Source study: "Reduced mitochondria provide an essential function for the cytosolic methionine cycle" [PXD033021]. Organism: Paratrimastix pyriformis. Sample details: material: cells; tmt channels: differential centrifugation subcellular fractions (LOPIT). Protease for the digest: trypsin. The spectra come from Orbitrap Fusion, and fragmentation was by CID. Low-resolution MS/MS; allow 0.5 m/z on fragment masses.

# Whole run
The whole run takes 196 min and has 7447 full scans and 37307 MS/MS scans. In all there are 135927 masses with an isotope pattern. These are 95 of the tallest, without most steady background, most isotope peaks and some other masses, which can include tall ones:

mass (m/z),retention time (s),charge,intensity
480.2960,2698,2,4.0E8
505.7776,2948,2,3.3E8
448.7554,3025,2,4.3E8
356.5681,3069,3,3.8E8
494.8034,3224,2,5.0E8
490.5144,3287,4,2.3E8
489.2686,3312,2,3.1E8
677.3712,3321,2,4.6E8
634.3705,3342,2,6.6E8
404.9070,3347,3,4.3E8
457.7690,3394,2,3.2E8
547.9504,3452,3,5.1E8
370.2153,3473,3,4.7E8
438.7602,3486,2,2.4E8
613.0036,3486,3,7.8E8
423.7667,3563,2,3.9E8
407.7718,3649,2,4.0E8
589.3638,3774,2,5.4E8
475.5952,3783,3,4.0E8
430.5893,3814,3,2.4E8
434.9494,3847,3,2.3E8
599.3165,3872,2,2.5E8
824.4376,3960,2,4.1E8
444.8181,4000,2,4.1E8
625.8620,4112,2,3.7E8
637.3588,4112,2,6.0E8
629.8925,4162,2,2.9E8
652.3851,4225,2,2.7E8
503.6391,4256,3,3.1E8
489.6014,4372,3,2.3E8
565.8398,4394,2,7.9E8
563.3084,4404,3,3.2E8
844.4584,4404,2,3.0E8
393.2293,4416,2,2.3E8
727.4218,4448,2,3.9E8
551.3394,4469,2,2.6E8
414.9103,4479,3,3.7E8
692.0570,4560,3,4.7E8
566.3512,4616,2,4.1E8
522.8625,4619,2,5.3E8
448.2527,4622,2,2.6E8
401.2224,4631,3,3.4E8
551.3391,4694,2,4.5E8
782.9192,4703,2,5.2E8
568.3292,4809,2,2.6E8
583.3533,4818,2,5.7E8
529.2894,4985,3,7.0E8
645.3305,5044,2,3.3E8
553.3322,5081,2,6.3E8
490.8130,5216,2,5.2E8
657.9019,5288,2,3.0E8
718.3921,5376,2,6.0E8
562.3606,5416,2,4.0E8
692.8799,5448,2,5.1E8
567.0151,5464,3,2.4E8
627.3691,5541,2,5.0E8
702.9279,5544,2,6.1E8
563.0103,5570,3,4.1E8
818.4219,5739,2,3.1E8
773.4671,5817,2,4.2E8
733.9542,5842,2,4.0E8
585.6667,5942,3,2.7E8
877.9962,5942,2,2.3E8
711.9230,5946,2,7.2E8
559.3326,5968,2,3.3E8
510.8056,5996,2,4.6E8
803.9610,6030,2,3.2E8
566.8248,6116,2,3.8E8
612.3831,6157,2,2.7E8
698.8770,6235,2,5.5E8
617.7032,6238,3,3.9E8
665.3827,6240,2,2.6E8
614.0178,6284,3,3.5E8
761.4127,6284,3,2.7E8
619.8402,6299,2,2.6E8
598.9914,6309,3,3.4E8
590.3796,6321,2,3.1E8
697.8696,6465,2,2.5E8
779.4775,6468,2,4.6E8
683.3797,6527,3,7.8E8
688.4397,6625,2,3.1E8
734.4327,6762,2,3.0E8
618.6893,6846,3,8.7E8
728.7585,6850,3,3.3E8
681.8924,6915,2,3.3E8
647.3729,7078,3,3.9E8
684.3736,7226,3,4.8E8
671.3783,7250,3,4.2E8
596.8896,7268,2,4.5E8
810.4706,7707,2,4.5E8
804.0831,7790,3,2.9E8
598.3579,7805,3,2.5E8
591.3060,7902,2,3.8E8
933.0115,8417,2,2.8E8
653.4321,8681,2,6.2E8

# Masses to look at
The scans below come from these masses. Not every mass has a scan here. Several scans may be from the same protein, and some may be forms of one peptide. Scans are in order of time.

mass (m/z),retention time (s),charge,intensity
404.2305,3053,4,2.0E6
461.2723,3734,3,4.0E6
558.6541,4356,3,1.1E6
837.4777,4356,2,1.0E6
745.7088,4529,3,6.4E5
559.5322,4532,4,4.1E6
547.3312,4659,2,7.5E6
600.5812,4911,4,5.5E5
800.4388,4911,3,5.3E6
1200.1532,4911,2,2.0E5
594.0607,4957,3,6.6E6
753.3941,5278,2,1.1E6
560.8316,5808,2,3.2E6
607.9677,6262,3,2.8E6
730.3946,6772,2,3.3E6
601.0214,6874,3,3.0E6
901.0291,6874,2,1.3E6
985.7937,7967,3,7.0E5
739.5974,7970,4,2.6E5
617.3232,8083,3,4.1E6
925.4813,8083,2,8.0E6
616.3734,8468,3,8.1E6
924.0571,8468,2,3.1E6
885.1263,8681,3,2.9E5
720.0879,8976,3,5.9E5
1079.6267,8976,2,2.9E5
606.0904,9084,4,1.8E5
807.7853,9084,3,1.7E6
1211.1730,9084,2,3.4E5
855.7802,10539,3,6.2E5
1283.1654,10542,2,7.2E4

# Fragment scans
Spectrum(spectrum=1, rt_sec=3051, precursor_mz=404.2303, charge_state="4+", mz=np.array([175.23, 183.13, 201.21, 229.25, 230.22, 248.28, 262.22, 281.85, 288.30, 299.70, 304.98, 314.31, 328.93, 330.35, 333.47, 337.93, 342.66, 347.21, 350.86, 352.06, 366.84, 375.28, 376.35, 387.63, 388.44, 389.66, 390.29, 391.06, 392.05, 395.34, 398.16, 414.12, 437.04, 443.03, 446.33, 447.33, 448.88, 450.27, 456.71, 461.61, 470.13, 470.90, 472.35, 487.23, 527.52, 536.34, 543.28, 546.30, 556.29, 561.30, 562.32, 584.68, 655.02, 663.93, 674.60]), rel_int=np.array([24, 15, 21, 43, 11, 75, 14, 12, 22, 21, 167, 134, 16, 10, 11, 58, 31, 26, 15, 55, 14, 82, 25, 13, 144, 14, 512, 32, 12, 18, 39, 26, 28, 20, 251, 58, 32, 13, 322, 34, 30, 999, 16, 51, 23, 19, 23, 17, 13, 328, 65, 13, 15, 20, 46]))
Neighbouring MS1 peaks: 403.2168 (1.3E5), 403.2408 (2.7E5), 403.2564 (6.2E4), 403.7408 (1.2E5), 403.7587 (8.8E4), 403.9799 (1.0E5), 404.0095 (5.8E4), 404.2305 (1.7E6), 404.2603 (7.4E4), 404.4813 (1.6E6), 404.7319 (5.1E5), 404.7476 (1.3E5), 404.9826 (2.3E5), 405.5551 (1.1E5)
Candidates: no reliable match

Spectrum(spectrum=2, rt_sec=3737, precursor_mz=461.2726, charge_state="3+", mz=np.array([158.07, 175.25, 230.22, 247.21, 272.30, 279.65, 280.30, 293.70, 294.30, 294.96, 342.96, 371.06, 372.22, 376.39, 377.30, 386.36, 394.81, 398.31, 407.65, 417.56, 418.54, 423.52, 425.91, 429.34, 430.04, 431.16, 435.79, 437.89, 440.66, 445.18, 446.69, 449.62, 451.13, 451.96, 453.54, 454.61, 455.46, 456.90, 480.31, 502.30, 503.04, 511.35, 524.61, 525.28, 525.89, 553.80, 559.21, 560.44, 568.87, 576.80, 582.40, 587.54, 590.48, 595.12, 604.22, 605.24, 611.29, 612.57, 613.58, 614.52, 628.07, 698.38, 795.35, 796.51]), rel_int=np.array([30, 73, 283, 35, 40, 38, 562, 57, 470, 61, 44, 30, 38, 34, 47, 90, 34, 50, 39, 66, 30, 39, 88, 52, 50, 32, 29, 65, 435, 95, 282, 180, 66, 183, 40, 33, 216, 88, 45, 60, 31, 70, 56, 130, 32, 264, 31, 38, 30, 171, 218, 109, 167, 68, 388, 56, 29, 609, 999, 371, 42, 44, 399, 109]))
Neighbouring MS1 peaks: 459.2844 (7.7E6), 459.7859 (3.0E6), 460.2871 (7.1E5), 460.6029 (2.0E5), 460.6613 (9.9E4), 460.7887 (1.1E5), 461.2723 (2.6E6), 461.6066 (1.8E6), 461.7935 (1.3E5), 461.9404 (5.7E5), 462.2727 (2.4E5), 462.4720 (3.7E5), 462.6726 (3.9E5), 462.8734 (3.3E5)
Candidates: {"(tmt)-K(tmt)PSMFGTR": "very strong, 99%"}
From: AP-3 complex subunit beta (PAPYR_3863, A0ABQ8URH9)
Ion assignments:
* 175.25 = y1 +R
* 480.31 = y4 +FGT
* 611.29 = y5 +M
* 698.38 = y6 +S
* 795.35 = y7 +P
* 398.31 = y7²⁺
* 587.54 = b1 +(tmt)-K(tmt)
* 294.30 = b1²⁺
* 386.36 = b3²⁺ +PS
* 451.96 = b4²⁺ +M
* 525.28 = b5²⁺ +F
* 553.80 = b6²⁺ +G
* 604.22 = b7²⁺ +T
* 455.46 = precursor-H2O³⁺
* 796.51 = y7 13C

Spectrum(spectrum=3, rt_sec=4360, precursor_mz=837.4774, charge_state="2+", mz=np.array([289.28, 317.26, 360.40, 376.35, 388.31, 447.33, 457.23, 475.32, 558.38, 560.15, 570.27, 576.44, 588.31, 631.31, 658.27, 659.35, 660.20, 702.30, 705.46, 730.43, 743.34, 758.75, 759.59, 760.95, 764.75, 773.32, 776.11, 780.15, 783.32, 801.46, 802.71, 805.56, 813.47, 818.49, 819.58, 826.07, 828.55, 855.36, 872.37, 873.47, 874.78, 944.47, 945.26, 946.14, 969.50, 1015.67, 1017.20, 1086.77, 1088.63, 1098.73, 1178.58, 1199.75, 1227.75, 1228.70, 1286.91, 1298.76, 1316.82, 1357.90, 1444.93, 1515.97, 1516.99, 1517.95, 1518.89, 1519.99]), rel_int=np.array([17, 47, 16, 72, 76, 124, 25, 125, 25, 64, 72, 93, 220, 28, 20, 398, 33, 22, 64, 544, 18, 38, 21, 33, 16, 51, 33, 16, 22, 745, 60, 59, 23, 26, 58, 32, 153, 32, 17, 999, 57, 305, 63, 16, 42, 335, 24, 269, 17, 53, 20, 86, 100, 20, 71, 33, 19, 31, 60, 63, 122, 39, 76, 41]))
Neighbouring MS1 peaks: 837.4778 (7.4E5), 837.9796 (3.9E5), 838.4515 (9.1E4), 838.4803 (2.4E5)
Candidates: {"(tmt)-SASLAAAPAEEAK(tmt)": "very strong, 99%"}
From: Mast cell surface antigen-1 (PAPYR_2747, A0ABQ8UVW8)
Ion assignments:
* 376.35 = y1 +K(tmt)
* 576.44 = y3 +EA
* 705.46 = y4 +E
* 873.47 = y6 +PA
* 944.47 = y7 +A
* 1015.67 = y8 +A
* 1086.77 = y9 +A
* 1199.75 = y10 +L
* 1286.91 = y11 +S
* 1357.90 = y12 +A
* 317.26 = b1 +(tmt)-S
* 388.31 = b2 +A
* 475.32 = b3 +S
* 588.31 = b4 +L
* 659.35 = b5 +A
* 730.43 = b6 +A
* 801.46 = b7 +A
* 969.50 = b9 +PA
* 1098.73 = b10 +E
* 1227.75 = b11 +E
* 1298.76 = b12 +A
* 558.38 = y3-H2O
* 457.23 = b3-H2O
* 570.27 = b4-H2O
* 289.28 = a1
* 360.40 = a2
* 447.33 = y2 or a3
* 828.55 = precursor-H2O²⁺
* 660.20 = b5 13C
* 1228.70 = b11 13C

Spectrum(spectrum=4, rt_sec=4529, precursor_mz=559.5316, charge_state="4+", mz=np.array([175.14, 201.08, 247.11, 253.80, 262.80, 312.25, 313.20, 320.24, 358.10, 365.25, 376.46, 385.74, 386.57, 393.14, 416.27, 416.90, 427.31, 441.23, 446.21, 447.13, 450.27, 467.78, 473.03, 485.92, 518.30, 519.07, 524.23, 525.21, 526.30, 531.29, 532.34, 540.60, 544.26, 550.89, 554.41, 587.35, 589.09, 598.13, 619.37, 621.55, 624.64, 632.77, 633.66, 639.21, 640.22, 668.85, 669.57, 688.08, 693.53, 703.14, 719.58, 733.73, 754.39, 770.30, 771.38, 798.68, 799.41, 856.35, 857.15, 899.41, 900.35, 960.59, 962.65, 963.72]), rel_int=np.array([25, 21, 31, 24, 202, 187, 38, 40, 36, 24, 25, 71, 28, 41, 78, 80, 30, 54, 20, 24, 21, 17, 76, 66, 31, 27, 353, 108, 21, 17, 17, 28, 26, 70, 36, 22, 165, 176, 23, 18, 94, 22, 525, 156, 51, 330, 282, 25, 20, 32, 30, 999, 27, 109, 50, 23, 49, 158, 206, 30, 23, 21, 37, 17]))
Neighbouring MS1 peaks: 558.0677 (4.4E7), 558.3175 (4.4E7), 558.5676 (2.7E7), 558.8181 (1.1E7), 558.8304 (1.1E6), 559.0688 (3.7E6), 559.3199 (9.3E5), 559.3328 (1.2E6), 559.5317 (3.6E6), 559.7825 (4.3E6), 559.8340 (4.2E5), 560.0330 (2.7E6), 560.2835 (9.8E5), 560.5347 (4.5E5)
Candidates: {"(tmt)-K(tmt)EDLYSAAEMDPDHR": "very strong, 99%"}
From: AP-3 complex subunit beta (PAPYR_3863, A0ABQ8URH9)
Ion assignments:
* 175.14 = y1 +R
* 312.25 = y2 +H
* 427.31 = y3 +D
* 524.23 = y4 +P
* 262.80 = y4²⁺
* 639.21 = y5 +D
* 770.30 = y6 +M
* 899.41 = y7 +E
* 450.27 = y7²⁺
* 485.92 = y8²⁺ +A
* 587.35 = b1 +(tmt)-K(tmt)
* 598.13 = b6²⁺
* 633.66 = b7²⁺ +A
* 668.85 = b8²⁺ +A
* 733.73 = b9²⁺ +E
* 856.35 = b11²⁺ +MD
* 962.65 = b13²⁺ +PD
* 589.09 = b6-H2O²⁺
* 525.21 = y4 13C
* 640.22 = y5 13C
* 771.38 = y6 13C

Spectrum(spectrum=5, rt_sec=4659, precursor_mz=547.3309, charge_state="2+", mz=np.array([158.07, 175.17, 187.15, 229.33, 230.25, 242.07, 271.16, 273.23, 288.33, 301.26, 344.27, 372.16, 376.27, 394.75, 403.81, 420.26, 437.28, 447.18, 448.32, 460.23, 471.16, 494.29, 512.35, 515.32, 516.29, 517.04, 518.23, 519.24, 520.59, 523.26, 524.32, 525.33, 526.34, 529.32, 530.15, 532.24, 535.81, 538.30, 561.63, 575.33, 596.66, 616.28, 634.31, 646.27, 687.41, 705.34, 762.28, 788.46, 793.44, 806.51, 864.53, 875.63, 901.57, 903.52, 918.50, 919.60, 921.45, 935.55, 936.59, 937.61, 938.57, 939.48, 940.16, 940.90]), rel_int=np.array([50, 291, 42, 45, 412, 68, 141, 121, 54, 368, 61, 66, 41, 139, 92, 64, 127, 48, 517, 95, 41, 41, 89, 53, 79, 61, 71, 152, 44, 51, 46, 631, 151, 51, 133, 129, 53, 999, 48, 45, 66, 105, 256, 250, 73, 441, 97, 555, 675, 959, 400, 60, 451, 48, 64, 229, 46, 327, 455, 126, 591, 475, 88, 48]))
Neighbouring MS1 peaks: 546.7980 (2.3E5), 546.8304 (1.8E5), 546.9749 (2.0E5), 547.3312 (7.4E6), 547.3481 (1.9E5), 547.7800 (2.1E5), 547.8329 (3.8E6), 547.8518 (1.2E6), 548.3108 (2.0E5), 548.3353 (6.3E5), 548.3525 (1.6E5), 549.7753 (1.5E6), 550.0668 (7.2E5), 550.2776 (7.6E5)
Candidates: {"(tmt)-AFVSATIR": "moderate, 80%", "none of these": "very weak, 20%"}
From: AP-3 complex subunit beta (PAPYR_3863, A0ABQ8URH9), if the peptide is right
Ion assignments:
* 175.17 = y1 +R
* 288.33 = y2 +I
* 460.23 = y4 +AT
* 793.44 = y7 +FVS
* 301.26 = b1 +(tmt)-A
* 448.32 = b2 +F
* 634.31 = b4 +VS
* 705.34 = b5 +A
* 806.51 = b6 +T
* 919.60 = b7 +I
* 158.07 = y1-NH3
* 271.16 = y2-NH3
* 687.41 = b5-H2O
* 788.46 = b6-H2O
* 901.57 = b7-H2O
* 273.23 = a1
* 420.26 = a2
* 519.24 = a3
* 538.30 = precursor-H2O²⁺

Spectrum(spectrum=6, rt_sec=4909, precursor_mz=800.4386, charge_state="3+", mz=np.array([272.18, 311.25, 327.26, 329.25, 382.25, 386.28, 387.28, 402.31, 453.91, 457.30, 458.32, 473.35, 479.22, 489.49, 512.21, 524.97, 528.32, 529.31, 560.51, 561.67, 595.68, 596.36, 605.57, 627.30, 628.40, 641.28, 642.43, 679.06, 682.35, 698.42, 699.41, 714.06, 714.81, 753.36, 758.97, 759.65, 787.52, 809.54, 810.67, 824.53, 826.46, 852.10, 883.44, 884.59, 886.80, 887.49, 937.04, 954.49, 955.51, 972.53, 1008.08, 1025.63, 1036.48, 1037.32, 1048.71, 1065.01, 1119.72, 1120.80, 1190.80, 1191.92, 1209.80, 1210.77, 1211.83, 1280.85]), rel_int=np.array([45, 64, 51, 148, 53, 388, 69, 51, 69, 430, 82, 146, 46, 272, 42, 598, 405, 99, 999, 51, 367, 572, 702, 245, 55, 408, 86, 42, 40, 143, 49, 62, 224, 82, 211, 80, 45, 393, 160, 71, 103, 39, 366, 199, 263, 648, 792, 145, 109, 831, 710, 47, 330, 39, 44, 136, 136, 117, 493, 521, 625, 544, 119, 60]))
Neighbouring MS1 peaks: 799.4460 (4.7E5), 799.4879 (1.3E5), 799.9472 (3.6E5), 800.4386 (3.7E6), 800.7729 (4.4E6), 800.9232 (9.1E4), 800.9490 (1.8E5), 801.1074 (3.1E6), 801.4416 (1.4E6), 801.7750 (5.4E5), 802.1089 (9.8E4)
Candidates: {"(tmt)-TAAPAPAPAAAAPSAAGQAVAAGGPR": "very strong, 99%"}
From: AP-3 complex subunit beta (PAPYR_3863, A0ABQ8URH9)
Ion assignments:
* 272.18 = y2 +PR
* 329.25 = y3 +G
* 386.28 = y4 +G
* 457.30 = y5 +A
* 528.32 = y6 +A
* 627.30 = y7 +V
* 698.42 = y8 +A
* 826.46 = y9 +Q
* 883.44 = y10 +G
* 954.49 = y11 +A
* 1025.63 = y12 +A
* 1209.80 = y14 +PS
* 605.57 = y14²⁺
* 1280.85 = y15 +A
* 402.31 = b2 +(tmt)-TA
* 473.35 = b3 +A
* 809.54 = b7
* 489.49 = b9²⁺ +PA
* 1048.71 = b10 +A
* 1119.72 = b11 +A
* 1190.80 = b12 +A
* 758.97 = b16²⁺
* 886.80 = b19²⁺ +GQA
* 972.53 = b21²⁺ +VA
* 1036.48 = b23²⁺ +AG
* 1065.01 = b24²⁺ +G
* 311.25 = y3-H2O
* 679.06 = b14-H2O²⁺
* 641.28 = b5 or y15²⁺
* 387.28 = y4 13C
* 458.32 = y5 13C
* 529.31 = y6 13C
* 628.40 = y7 13C
* 699.41 = y8 13C
* 810.67 = b7 13C
* 884.59 = y10 13C
* 955.51 = y11 13C
* 1120.80 = b11 13C
* 1210.77 = y14 13C

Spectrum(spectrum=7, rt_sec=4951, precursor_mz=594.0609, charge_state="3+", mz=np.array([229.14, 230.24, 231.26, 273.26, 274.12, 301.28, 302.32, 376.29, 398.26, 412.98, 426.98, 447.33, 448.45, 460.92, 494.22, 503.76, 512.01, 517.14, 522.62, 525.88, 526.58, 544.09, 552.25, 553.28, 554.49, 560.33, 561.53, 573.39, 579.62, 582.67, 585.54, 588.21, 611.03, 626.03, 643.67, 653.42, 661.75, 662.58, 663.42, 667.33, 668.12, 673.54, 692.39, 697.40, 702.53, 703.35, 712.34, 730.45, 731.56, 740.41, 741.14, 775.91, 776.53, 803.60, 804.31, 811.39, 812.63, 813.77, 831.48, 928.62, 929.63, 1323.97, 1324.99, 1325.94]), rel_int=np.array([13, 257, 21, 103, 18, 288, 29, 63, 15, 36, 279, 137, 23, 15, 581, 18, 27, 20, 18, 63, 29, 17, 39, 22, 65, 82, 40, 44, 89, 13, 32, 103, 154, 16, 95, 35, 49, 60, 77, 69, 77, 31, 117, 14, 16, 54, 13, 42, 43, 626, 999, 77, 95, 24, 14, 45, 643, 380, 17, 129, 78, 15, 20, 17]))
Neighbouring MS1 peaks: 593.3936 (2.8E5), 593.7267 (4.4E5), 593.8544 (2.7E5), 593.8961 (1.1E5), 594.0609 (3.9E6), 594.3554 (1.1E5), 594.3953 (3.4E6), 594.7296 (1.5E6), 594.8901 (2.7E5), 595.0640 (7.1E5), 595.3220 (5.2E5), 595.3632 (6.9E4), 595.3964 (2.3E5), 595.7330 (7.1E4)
Candidates: {"(tmt)-APPK(tmt)PTGLIAK(tmt)": "very strong, 99%"}
From: Mast cell surface antigen-1 (PAPYR_2747, A0ABQ8UVW8)
Ion assignments:
* 376.29 = y1 +K(tmt)
* 447.33 = y2 +A
* 560.33 = y3 +I
* 673.54 = y4 +L
* 730.45 = y5 +G
* 928.62 = y7 +PT
* 643.67 = y8²⁺ +K(tmt)
* 692.39 = y9²⁺ +P
* 740.41 = y10²⁺ +P
* 494.22 = y10³⁺
* 301.28 = b1 +(tmt)-A
* 398.26 = b2 +P
* 426.98 = b4²⁺ +PK(tmt)
* 525.88 = b6²⁺ +PT
* 554.49 = b7²⁺ +G
* 611.03 = b8²⁺ +L
* 731.56 = y10-H2O²⁺
* 273.26 = a1
* 588.21 = precursor-H2O³⁺
* 448.45 = y2 13C
* 561.53 = y3 13C
* 929.63 = y7 13C

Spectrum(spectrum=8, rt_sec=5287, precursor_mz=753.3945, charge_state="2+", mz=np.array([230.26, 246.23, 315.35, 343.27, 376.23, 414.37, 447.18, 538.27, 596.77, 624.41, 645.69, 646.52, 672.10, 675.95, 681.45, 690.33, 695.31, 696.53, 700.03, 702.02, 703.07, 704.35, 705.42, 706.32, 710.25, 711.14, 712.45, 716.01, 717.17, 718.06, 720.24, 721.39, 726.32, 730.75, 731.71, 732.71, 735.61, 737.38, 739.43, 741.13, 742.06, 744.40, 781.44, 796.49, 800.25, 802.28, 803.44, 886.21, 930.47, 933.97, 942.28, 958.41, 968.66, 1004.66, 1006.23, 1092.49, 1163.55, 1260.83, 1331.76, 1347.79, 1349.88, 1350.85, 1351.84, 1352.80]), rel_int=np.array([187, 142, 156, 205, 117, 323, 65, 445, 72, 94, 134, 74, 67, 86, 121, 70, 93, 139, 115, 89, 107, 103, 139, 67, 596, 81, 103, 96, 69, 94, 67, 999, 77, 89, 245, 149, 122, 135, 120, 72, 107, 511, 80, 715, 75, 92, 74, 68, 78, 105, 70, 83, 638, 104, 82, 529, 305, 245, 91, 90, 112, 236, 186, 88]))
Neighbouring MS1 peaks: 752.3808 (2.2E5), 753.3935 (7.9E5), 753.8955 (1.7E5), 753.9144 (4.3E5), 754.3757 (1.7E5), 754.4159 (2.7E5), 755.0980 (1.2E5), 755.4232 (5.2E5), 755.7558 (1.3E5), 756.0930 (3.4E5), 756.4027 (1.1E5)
Candidates: {"(tmt)-LAPIGDGDYEAR": "very strong, 98%"}
From: Hydrogenase (PAPYR_8532, A0ABQ8UAG0)
Ion assignments:
* 246.23 = y2 +AR
* 538.27 = y4 +YE
* 710.25 = y6 +GD
* 1092.49 = y10
* 1163.55 = y11 +A
* 343.27 = b1 +(tmt)-L
* 414.37 = b2 +A
* 624.41 = b4 +PI
* 681.45 = b5 +G
* 796.49 = b6 +D
* 968.66 = b8 +GD
* 1331.76 = b11 +YEA
* 315.35 = a1
* 744.40 = precursor-H2O²⁺
* 711.14 = y6 13C

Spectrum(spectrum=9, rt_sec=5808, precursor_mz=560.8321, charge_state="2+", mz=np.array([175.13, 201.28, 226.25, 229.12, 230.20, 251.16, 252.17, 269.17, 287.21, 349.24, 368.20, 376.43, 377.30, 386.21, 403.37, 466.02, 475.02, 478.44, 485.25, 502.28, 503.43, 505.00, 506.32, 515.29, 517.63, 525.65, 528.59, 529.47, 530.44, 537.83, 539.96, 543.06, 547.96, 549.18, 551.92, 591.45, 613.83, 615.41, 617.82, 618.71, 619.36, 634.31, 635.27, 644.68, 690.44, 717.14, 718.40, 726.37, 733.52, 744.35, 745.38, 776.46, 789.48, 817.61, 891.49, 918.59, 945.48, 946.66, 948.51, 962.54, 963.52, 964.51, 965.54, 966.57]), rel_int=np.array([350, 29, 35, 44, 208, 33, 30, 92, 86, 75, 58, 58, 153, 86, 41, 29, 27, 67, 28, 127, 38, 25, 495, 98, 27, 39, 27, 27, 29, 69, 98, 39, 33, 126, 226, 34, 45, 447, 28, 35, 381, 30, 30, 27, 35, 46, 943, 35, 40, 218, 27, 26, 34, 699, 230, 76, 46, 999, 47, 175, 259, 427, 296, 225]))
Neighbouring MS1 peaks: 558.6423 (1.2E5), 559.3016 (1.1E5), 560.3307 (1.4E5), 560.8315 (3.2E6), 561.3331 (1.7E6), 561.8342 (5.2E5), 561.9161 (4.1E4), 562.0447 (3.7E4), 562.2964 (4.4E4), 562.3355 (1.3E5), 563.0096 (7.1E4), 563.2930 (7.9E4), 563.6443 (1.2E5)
Candidates: {"(tmt)-FEIVVER": "very strong, 99%"}
From: AP-3 complex subunit beta (PAPYR_3863, A0ABQ8URH9)
Ion assignments:
* 175.13 = y1 +R
* 403.37 = y3 +VE
* 502.28 = y4 +V
* 615.41 = y5 +I
* 744.35 = y6 +E
* 377.30 = b1 +(tmt)-F
* 506.32 = b2 +E
* 619.36 = b3 +I
* 718.40 = b4 +V
* 817.61 = b5 +V
* 946.66 = b6 +E
* 287.21 = y2-NH3
* 386.21 = y3-NH3
* 485.25 = y4-NH3
* 726.37 = y6-H2O
* 349.24 = a1
* 478.44 = a2
* 591.45 = a3
* 690.44 = a4
* 789.48 = a5
* 918.59 = a6
* 551.92 = precursor-H2O²⁺
* 503.43 = y4 13C
* 745.38 = y6 13C

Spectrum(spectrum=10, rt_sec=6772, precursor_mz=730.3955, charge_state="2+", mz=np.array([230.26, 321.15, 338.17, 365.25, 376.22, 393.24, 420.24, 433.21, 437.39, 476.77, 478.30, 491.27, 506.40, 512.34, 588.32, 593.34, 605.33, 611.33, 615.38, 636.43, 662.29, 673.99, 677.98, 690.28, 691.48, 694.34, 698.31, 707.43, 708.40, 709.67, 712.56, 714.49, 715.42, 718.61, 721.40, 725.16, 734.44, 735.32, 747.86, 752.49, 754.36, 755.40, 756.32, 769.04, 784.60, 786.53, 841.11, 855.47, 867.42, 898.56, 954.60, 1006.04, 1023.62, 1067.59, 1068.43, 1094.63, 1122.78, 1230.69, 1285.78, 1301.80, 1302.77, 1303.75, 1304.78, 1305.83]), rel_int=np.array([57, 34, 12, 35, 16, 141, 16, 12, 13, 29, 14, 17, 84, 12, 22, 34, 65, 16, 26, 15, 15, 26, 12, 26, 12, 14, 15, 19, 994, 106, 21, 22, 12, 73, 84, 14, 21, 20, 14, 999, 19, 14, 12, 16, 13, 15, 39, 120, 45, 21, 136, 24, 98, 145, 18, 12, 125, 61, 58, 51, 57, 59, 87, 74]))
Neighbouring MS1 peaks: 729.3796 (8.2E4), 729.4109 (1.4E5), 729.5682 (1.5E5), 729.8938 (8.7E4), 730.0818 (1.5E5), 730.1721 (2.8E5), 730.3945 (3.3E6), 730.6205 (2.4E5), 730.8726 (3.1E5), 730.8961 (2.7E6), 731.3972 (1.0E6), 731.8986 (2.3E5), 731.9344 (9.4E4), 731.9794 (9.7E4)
Candidates: {"(tmt)-YLSDFPAVYR": "very strong, 99%"}
From: Amphiphysin (PAPYR_6733, A0ABQ8UEJ8)
Ion assignments:
* 605.33 = y5
* 752.49 = y6 +F
* 867.42 = y7 +D
* 954.60 = y8 +S
* 1067.59 = y9 +L
* 393.24 = b1 +(tmt)-Y
* 506.40 = b2 +L
* 593.34 = b3 +S
* 708.40 = b4 +D
* 855.47 = b5 +F
* 1023.62 = b7 +PA
* 1122.78 = b8 +V
* 1285.78 = b9 +Y
* 321.15 = y2-NH3
* 588.32 = y5-NH3
* 734.44 = y6-H2O
* 690.28 = b4-H2O
* 365.25 = a1
* 721.40 = precursor-H2O²⁺
* 1068.43 = y9 13C

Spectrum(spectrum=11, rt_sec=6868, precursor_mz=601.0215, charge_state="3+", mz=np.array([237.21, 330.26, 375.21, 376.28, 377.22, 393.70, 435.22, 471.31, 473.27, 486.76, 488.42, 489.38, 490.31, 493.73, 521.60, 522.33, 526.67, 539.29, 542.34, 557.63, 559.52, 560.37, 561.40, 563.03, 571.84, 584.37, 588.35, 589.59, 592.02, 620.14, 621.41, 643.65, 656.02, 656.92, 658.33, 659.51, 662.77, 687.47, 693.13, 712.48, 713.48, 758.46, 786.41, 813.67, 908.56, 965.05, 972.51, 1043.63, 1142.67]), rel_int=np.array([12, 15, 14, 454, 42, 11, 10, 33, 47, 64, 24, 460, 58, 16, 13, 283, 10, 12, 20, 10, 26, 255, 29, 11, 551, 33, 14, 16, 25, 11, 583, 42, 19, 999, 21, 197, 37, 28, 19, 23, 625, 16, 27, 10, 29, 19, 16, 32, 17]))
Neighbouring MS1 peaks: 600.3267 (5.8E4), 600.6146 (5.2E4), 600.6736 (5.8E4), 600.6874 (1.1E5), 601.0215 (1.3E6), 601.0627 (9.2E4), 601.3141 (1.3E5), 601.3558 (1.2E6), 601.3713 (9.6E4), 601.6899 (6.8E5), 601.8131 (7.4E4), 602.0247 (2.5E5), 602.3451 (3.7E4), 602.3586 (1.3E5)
Candidates: {"(tmt)-DENVVGEAVVAIK(tmt)": "very strong, 99%"}
From: AP-3 complex subunit beta (PAPYR_3863, A0ABQ8URH9)
Ion assignments:
* 376.28 = y1 +K(tmt)
* 489.38 = y2 +I
* 560.37 = y3 +A
* 659.51 = y4 +V
* 687.47 = b4
* 786.41 = b5 +V
* 972.51 = b7 +GE
* 486.76 = b7²⁺
* 1043.63 = b8 +A
* 522.33 = b8²⁺
* 571.84 = b9²⁺ +V
* 621.41 = b10²⁺ +V
* 656.92 = b11²⁺ +A
* 713.48 = b12²⁺ +I
* 542.34 = y3-H2O
* 377.22 = y1 13C
* 490.31 = y2 13C
* 561.40 = y3 13C

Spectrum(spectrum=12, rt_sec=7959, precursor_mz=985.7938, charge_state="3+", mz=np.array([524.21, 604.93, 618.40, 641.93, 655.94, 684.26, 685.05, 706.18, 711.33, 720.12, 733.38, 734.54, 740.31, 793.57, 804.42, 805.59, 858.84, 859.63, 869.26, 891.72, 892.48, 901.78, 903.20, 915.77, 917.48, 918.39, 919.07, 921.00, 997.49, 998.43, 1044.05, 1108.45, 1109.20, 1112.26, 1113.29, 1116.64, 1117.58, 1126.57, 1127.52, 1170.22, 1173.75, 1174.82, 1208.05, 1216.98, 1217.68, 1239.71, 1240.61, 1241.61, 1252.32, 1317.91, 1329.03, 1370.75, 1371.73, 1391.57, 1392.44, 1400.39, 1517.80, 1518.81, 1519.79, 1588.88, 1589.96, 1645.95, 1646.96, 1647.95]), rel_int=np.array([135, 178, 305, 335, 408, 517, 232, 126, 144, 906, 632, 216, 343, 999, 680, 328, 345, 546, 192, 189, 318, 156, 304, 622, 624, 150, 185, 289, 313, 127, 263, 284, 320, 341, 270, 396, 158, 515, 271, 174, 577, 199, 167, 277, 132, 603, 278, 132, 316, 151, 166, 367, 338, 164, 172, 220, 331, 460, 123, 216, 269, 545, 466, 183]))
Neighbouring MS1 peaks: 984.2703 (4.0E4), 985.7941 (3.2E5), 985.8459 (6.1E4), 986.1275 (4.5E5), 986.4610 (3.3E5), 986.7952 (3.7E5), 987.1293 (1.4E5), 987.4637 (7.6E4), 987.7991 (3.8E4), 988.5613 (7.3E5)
Candidates: {"(tmt)-AAMDDAIAQGHGAFMLEQESEAMFR": "very strong, 99%"}
From: Mast cell surface antigen-1 (PAPYR_2747, A0ABQ8UVW8)
Ion assignments:
* 524.21 = y4
* 740.31 = y6 +SE
* 869.26 = y7 +E
* 997.49 = y8 +Q
* 1126.57 = y9 +E
* 1239.71 = y10 +L
* 1370.75 = y11 +M
* 1517.80 = y12 +F
* 1588.88 = y13 +A
* 1645.95 = y14 +G
* 1112.26 = y20²⁺
* 618.40 = b4
* 733.38 = b5 +D
* 804.42 = b6 +A
* 917.48 = b7 +I
* 1116.64 = b9 +AQ
* 1173.75 = b10 +G
* 655.94 = b11²⁺ +H
* 684.26 = b12²⁺ +G
* 720.12 = b13²⁺ +A
* 793.57 = b14²⁺ +F
* 858.84 = b15²⁺ +M
* 915.77 = b16²⁺ +L
* 1044.05 = b18²⁺ +EQ
* 1216.98 = b21²⁺ +ESE
* 1252.32 = b22²⁺ +A
* 1317.91 = b23²⁺ +M
* 1391.57 = b24²⁺ +F
* 1108.45 = b19²⁺ or y9-H2O
* 734.54 = b5 13C
* 805.59 = b6 13C
* 918.39 = b7 13C
* 998.43 = y8 13C
* 1117.58 = b9 13C
* 1127.52 = y9 13C
* 1174.82 = b10 13C
* 1240.61 = y10 13C
* 1371.73 = y11 13C
* 1646.96 = y14 13C

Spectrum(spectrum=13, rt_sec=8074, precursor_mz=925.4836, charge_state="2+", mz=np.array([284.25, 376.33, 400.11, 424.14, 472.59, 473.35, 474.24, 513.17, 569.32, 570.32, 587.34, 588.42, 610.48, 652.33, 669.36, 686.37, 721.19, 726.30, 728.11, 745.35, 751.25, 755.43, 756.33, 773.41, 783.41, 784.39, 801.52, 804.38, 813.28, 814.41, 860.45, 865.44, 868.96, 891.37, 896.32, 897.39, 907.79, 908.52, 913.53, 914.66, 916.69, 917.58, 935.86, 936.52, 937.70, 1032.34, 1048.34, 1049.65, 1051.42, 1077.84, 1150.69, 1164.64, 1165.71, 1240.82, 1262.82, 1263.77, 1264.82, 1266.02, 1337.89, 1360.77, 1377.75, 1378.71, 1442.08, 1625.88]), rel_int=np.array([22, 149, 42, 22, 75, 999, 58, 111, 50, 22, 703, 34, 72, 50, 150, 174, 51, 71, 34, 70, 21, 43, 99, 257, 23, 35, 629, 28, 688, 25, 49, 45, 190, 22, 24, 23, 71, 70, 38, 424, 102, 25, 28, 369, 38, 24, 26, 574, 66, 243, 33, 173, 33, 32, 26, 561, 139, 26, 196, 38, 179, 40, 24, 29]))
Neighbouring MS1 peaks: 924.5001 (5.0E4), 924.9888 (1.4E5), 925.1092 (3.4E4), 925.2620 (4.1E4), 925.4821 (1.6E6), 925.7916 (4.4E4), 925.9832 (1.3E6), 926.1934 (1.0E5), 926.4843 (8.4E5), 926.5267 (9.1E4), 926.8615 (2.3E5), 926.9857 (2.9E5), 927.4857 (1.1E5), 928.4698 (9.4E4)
Candidates: {"(ac)-AGLDNPYYLDVNPK(tmt)": "very strong, 99%"}
From: AP-3 complex subunit beta (PAPYR_3863, A0ABQ8URH9)
Ion assignments:
* 376.33 = y1 +K(tmt)
* 473.35 = y2 +P
* 587.34 = y3 +N
* 686.37 = y4 +V
* 801.52 = y5 +D
* 914.66 = y6 +L
* 1077.84 = y7 +Y
* 1240.82 = y8 +Y
* 1337.89 = y9 +P
* 868.96 = y13²⁺
* 284.25 = b3 +(ac)-AGL
* 513.17 = b5 +DN
* 610.48 = b6 +P
* 773.41 = b7 +Y
* 936.52 = b8 +Y
* 1049.65 = b9 +L
* 1164.64 = b10 +D
* 1263.77 = b11 +V
* 1377.75 = b12 +N
* 569.32 = y3-H2O
* 755.43 = b7-H2O
* 756.33 = b7-NH3
* 1360.77 = b12-NH3
* 908.52 = a8
* 669.36 = y9²⁺ or y4-NH3
* 916.69 = precursor-H2O²⁺
* 474.24 = y2 13C
* 570.32 = y3-H2O 13C
* 588.42 = y3 13C
* 937.70 = b8 13C
* 1165.71 = b10 13C
* 1264.82 = b11 13C
* 1378.71 = b12 13C

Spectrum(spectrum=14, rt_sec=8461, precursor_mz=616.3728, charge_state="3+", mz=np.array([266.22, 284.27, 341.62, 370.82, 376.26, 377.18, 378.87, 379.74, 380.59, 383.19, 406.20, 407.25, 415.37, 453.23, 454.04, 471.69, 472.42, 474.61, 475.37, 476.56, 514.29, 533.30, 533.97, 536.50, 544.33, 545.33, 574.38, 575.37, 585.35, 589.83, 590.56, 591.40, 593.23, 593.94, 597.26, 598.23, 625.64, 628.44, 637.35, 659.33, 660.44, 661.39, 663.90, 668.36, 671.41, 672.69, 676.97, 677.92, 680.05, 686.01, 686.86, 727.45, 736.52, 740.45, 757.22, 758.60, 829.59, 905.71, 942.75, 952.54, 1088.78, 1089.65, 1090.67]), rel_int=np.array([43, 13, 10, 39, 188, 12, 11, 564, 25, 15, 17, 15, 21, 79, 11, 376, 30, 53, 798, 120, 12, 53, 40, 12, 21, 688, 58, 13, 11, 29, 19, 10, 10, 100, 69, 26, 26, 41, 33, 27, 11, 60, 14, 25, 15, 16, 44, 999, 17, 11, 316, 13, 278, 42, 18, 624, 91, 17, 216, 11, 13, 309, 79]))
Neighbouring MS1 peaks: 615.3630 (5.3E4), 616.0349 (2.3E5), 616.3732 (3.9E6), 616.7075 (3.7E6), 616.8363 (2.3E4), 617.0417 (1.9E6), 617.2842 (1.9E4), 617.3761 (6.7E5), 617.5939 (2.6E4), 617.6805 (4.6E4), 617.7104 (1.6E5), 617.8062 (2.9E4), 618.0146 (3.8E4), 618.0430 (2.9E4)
Candidates: {"(tmt)-GLNVSELFPSVVK(tmt)": "very strong, 99%"}
From: AP-3 complex subunit beta (PAPYR_3863, A0ABQ8URH9)
Ion assignments:
* 376.26 = y1 +K(tmt)
* 475.37 = y2 +V
* 661.39 = y4 +SV
* 758.60 = y5 +P
* 379.74 = y5²⁺
* 453.23 = y6²⁺ +F
* 829.59 = b6
* 415.37 = b6²⁺
* 942.75 = b7 +L
* 471.69 = b7²⁺
* 1089.65 = b8 +F
* 545.33 = b8²⁺
* 593.94 = b9²⁺ +P
* 637.35 = b10²⁺ +S
* 686.86 = b11²⁺ +V
* 736.52 = b12²⁺ +V
* 740.45 = y5-H2O
* 628.44 = b10-H2O²⁺
* 677.92 = b11-H2O²⁺
* 377.18 = y1 13C
* 476.56 = y2 13C
* 1090.67 = b8 13C

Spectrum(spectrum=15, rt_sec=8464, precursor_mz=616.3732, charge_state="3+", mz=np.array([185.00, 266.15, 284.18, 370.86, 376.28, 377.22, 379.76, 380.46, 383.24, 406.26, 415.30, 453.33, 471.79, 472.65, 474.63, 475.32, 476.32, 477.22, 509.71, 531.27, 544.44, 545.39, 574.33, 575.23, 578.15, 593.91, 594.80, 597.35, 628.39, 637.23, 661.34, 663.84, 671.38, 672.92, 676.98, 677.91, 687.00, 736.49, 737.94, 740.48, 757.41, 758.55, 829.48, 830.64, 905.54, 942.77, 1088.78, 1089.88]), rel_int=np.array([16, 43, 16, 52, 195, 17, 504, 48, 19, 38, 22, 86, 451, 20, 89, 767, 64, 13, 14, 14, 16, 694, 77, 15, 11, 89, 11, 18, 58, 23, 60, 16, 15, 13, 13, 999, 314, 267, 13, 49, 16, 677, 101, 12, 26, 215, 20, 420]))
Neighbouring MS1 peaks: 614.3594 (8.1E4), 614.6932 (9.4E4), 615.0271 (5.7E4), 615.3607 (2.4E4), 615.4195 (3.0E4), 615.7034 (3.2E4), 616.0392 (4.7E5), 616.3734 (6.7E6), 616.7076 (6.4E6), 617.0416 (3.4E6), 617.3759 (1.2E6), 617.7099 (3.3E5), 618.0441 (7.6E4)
The same precursor as scan 14 and at about the same time. Shared peaks include scan 14's b11²⁺, b12²⁺, y1, y2, y4, y5, y5²⁺ and y6²⁺.
Candidates: {"(tmt)-GLNVSELFPSVVK(tmt)": "very strong, 99%"}
From: AP-3 complex subunit beta (PAPYR_3863, A0ABQ8URH9)
Ion assignments:
* 376.28 = y1 +K(tmt)
* 475.32 = y2 +V
* 661.34 = y4 +SV
* 758.55 = y5 +P
* 379.76 = y5²⁺
* 905.54 = y6 +F
* 453.33 = y6²⁺
* 829.48 = b6
* 415.30 = b6²⁺
* 471.79 = b7²⁺ +L
* 545.39 = b8²⁺ +F
* 593.91 = b9²⁺ +P
* 637.23 = b10²⁺ +S
* 687.00 = b11²⁺ +V
* 736.49 = b12²⁺ +V
* 740.48 = y5-H2O
* 406.26 = b6-H2O²⁺
* 628.39 = b10-H2O²⁺
* 677.91 = b11-H2O²⁺
* 377.22 = y1 13C
* 476.32 = y2 13C
* 830.64 = b6 13C

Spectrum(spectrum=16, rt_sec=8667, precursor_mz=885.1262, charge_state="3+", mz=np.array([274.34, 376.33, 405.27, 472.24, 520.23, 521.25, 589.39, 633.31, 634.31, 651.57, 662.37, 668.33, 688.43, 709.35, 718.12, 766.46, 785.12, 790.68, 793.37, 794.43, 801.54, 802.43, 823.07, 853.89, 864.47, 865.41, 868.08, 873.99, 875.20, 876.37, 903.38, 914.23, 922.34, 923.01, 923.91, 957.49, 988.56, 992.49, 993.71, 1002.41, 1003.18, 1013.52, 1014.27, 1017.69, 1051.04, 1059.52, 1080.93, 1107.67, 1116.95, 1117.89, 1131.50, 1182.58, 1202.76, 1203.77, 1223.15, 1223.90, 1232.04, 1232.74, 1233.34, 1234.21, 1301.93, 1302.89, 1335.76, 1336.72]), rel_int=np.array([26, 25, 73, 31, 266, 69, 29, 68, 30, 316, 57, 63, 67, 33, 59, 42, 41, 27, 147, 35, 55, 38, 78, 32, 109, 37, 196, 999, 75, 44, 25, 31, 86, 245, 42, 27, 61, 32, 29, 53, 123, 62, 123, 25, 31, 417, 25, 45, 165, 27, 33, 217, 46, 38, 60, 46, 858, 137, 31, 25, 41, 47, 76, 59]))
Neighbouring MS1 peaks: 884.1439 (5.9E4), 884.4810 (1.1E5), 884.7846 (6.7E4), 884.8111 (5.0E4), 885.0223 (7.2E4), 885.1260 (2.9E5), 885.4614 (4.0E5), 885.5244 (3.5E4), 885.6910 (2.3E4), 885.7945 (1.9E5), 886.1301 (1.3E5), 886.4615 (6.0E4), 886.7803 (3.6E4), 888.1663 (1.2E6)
Candidates: {"(tmt)-IVFVLTDGQVDN(deam)NQAC(cam)IDM(ox)VR": "very weak, 35%", "(tmt)-IVFVLTDGQ(deam)VDNNQAC(cam)IDM(ox)VR": "very weak, 10%", "(tmt)-IVFVLTDGQVDNNQ(deam)AC(cam)IDM(ox)VR": "very weak, 10%", "(tmt)-IVFVLTDGQVDNN(deam)QAC(cam)IDM(ox)VR": "very weak, 5%", "none of these": "weak, 40%"}
From: Mast cell surface antigen-1 (PAPYR_2747, A0ABQ8UVW8), if the peptide is right
Ion assignments (top candidate):
* 274.34 = y2 +VR
* 589.39 = b3 +(tmt)-IVF
* 688.43 = b4 +V
* 801.54 = b5 +L
* 1017.69 = b7 +TD
* 1202.76 = b9 +GQ
* 1301.93 = b10 +V
* 651.57 = b10²⁺
* 766.46 = b12²⁺ +DN(deam)
* 923.01 = b15²⁺ +NQA
* 1003.18 = b16²⁺ +C(cam)
* 1059.52 = b17²⁺ +I
* 1116.95 = b18²⁺ +D
* 1203.77 = b9 13C

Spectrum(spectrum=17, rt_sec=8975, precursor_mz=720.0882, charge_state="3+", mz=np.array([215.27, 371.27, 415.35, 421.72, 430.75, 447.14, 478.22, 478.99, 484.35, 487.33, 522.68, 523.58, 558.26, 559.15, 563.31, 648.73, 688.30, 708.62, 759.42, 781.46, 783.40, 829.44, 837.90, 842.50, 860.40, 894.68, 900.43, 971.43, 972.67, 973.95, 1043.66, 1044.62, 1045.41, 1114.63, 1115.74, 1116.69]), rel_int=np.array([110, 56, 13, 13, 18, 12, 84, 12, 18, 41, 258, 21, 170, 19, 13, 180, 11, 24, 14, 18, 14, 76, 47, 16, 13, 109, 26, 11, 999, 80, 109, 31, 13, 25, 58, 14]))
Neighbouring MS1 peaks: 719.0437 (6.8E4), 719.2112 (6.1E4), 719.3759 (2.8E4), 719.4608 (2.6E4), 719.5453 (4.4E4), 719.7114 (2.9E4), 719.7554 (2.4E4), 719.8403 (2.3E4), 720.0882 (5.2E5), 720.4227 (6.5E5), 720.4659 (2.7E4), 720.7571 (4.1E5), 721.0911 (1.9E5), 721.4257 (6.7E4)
Candidates: {"(tmt)-AVYPVTLAAPYGELLRPV": "very strong, 99%"}
From: AP-3 complex subunit beta (PAPYR_3863, A0ABQ8URH9)
Ion assignments:
* 215.27 = y2 +PV
* 371.27 = y3 +R
* 484.35 = y4 +L
* 1043.66 = y9
* 522.68 = y9²⁺
* 1114.63 = y10 +A
* 487.33 = b7²⁺
* 1115.74 = b9 +AA
* 837.90 = b14²⁺
* 894.68 = b15²⁺ +L
* 972.67 = b16²⁺ +R
* 558.26 = b9²⁺ or y10²⁺
* 1116.69 = b9 13C

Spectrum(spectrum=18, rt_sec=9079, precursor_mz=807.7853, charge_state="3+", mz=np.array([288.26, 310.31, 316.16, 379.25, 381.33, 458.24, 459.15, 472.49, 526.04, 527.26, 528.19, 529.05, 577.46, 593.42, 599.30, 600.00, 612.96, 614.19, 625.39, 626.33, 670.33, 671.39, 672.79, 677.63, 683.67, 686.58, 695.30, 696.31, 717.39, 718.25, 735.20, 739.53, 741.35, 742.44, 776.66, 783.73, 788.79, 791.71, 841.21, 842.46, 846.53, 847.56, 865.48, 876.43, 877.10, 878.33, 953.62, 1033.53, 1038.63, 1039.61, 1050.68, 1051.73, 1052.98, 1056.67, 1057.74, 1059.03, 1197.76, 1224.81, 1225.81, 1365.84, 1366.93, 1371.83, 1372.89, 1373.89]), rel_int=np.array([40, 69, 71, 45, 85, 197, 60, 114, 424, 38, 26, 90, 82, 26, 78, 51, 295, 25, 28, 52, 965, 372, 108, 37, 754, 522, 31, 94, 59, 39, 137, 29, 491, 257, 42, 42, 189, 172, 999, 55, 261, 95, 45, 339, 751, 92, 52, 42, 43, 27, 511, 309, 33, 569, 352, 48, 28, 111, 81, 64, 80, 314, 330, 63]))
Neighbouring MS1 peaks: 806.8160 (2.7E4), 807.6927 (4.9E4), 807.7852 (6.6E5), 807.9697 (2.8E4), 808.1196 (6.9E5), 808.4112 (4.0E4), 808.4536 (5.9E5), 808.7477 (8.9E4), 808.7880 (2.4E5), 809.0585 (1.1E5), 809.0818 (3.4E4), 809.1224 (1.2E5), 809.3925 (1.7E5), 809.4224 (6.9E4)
Candidates: {"(tmt)-PVAGYEPLPAFPLVAPDPSVR": "very strong, 99%"}
From: AP-3 complex subunit beta (PAPYR_3863, A0ABQ8URH9)
Ion assignments:
* 458.24 = y4
* 670.33 = y6 +PD
* 741.35 = y7 +A
* 953.62 = y9 +LV
* 1050.68 = y10 +P
* 526.04 = y10²⁺
* 1197.76 = y11 +F
* 599.30 = y11²⁺
* 1365.84 = y13 +PA
* 683.67 = y13²⁺
* 788.79 = y15²⁺ +PL
* 717.39 = b5
* 846.53 = b6 +E
* 472.49 = b7²⁺ +P
* 1056.67 = b8 +L
* 529.05 = b8²⁺
* 577.46 = b9²⁺ +P
* 1224.81 = b10 +A
* 612.96 = b10²⁺
* 1371.83 = b11 +F
* 686.58 = b11²⁺
* 735.20 = b12²⁺ +P
* 791.71 = b13²⁺ +L
* 841.21 = b14²⁺ +V
* 876.43 = b15²⁺ +A
* 1038.63 = b8-H2O
* 677.63 = b11-H2O²⁺
* 459.15 = y4 13C
* 671.39 = y6 13C
* 742.44 = y7 13C
* 847.56 = b6 13C
* 1039.61 = b8-H2O 13C
* 1051.73 = y10 13C
* 1057.74 = b8 13C
* 1225.81 = b10 13C
* 1372.89 = b11 13C

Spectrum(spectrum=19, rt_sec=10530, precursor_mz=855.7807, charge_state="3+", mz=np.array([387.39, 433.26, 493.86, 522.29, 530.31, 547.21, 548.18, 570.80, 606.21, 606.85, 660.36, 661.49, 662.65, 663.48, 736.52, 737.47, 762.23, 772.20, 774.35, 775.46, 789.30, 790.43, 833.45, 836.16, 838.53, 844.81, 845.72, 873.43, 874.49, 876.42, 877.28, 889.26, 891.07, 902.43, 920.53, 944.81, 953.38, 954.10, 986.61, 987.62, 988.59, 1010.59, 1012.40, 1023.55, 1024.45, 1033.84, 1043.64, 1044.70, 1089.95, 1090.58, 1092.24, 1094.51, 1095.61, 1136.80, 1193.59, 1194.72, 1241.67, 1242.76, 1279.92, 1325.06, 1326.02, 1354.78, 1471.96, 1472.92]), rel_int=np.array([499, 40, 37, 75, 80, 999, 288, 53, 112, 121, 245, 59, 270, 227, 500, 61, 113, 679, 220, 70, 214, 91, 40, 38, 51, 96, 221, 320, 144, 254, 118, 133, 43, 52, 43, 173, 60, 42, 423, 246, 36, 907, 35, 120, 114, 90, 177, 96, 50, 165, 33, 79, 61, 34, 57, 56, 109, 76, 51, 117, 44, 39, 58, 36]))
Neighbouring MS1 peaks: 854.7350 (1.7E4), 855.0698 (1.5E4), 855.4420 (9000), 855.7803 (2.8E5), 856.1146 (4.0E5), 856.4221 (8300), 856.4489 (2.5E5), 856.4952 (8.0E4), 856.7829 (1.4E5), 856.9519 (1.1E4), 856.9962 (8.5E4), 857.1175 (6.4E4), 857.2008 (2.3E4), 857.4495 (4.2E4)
Candidates: {"(tmt)-DNTTLVLGPALFAFSEIC(cam)PDR": "very strong, 99%"}
From: AP-3 complex subunit beta (PAPYR_3863, A0ABQ8URH9)
Ion assignments:
* 387.39 = y3 +PDR
* 547.21 = y4 +C(cam)
* 660.36 = y5 +I
* 789.30 = y6 +E
* 876.42 = y7 +S
* 1023.55 = y8 +F
* 1094.51 = y9 +A
* 1241.67 = y10 +F
* 1354.78 = y11 +L
* 762.23 = y13²⁺ +PA
* 774.35 = b5
* 873.43 = b6 +V
* 986.61 = b7 +L
* 1043.64 = b8 +G
* 606.21 = b10²⁺ +PA
* 1471.96 = b12 +LF
* 736.52 = b12²⁺
* 772.20 = b13²⁺ +A
* 845.72 = b14²⁺ +F
* 889.26 = b15²⁺ +S
* 530.31 = y4-NH3
* 944.81 = b16-H2O²⁺ or y17-NH3²⁺
* 548.18 = y4 13C
* 775.46 = b5 13C
* 874.49 = b6 13C
* 877.28 = y7 13C
* 987.62 = b7 13C
* 1044.70 = b8 13C
* 1095.61 = y9 13C
* 1242.76 = y10 13C
* 1472.92 = b12 13C

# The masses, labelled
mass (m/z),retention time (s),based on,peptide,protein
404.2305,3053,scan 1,unknown,-
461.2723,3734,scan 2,(tmt)-K(tmt)PSMFGTR,AP-3 complex subunit beta (A0ABQ8URH9)
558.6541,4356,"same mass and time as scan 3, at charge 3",(tmt)-SASLAAAPAEEAK(tmt),Mast cell surface antigen-1 (A0ABQ8UVW8)
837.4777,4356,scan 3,(tmt)-SASLAAAPAEEAK(tmt),Mast cell surface antigen-1 (A0ABQ8UVW8)
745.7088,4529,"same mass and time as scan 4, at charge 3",(tmt)-K(tmt)EDLYSAAEMDPDHR,AP-3 complex subunit beta (A0ABQ8URH9)
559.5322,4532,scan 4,(tmt)-K(tmt)EDLYSAAEMDPDHR,AP-3 complex subunit beta (A0ABQ8URH9)
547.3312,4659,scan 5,(tmt)-AFVSATIR (uncertain),"AP-3 complex subunit beta (A0ABQ8URH9), if the peptide is right"
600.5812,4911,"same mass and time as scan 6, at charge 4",(tmt)-TAAPAPAPAAAAPSAAGQAVAAGGPR,AP-3 complex subunit beta (A0ABQ8URH9)
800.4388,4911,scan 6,(tmt)-TAAPAPAPAAAAPSAAGQAVAAGGPR,AP-3 complex subunit beta (A0ABQ8URH9)
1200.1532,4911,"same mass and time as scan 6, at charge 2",(tmt)-TAAPAPAPAAAAPSAAGQAVAAGGPR,AP-3 complex subunit beta (A0ABQ8URH9)
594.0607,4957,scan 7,(tmt)-APPK(tmt)PTGLIAK(tmt),Mast cell surface antigen-1 (A0ABQ8UVW8)
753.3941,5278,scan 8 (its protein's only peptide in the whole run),(tmt)-LAPIGDGDYEAR,Hydrogenase (A0ABQ8UAG0) (rests on one peptide)
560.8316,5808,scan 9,(tmt)-FEIVVER,AP-3 complex subunit beta (A0ABQ8URH9)
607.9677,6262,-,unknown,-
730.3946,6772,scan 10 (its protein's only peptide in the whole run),(tmt)-YLSDFPAVYR,Amphiphysin (A0ABQ8UEJ8) (rests on one peptide)
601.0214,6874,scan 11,(tmt)-DENVVGEAVVAIK(tmt),AP-3 complex subunit beta (A0ABQ8URH9)
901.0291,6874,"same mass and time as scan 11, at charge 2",(tmt)-DENVVGEAVVAIK(tmt),AP-3 complex subunit beta (A0ABQ8URH9)
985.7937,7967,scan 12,(tmt)-AAMDDAIAQGHGAFMLEQESEAMFR,Mast cell surface antigen-1 (A0ABQ8UVW8)
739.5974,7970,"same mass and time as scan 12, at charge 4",(tmt)-AAMDDAIAQGHGAFMLEQESEAMFR,Mast cell surface antigen-1 (A0ABQ8UVW8)
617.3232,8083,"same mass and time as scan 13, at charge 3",(ac)-AGLDNPYYLDVNPK(tmt),AP-3 complex subunit beta (A0ABQ8URH9)
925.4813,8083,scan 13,(ac)-AGLDNPYYLDVNPK(tmt),AP-3 complex subunit beta (A0ABQ8URH9)
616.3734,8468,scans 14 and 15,(tmt)-GLNVSELFPSVVK(tmt),AP-3 complex subunit beta (A0ABQ8URH9)
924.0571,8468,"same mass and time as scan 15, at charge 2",(tmt)-GLNVSELFPSVVK(tmt),AP-3 complex subunit beta (A0ABQ8URH9)
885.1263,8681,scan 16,(tmt)-IVFVLTDGQVDN(deam)NQAC(cam)IDM(ox)VR (only a guess),"Mast cell surface antigen-1 (A0ABQ8UVW8), if the peptide is right"
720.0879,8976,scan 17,(tmt)-AVYPVTLAAPYGELLRPV,AP-3 complex subunit beta (A0ABQ8URH9)
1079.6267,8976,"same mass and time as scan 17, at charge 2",(tmt)-AVYPVTLAAPYGELLRPV,AP-3 complex subunit beta (A0ABQ8URH9)
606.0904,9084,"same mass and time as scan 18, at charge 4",(tmt)-PVAGYEPLPAFPLVAPDPSVR,AP-3 complex subunit beta (A0ABQ8URH9)
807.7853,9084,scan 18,(tmt)-PVAGYEPLPAFPLVAPDPSVR,AP-3 complex subunit beta (A0ABQ8URH9)
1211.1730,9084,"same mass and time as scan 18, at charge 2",(tmt)-PVAGYEPLPAFPLVAPDPSVR,AP-3 complex subunit beta (A0ABQ8URH9)
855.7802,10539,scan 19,(tmt)-DNTTLVLGPALFAFSEIC(cam)PDR,AP-3 complex subunit beta (A0ABQ8URH9)
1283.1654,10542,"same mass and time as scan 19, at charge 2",(tmt)-DNTTLVLGPALFAFSEIC(cam)PDR,AP-3 complex subunit beta (A0ABQ8URH9)

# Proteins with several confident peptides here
- Scans 2, 4, 6, 9, 11, 13, 14, 15, 17, 18 and 19: 10 peptides of AP-3 complex subunit beta (PAPYR_3863, A0ABQ8URH9). These scans cover residues 2-15, 46-58, 172-192, 307-321, 497-509, 661-681, 806-831, 852-859, 923-929 and 938-955 of its 1070 residues. Scan 5 may belong here too.
- Scans 3, 7 and 12: 3 peptides of Mast cell surface antigen-1 (PAPYR_2747, A0ABQ8UVW8). These scans cover residues 2-12, 87-111 and 776-788 of its 966 residues. Scan 16 may belong here too.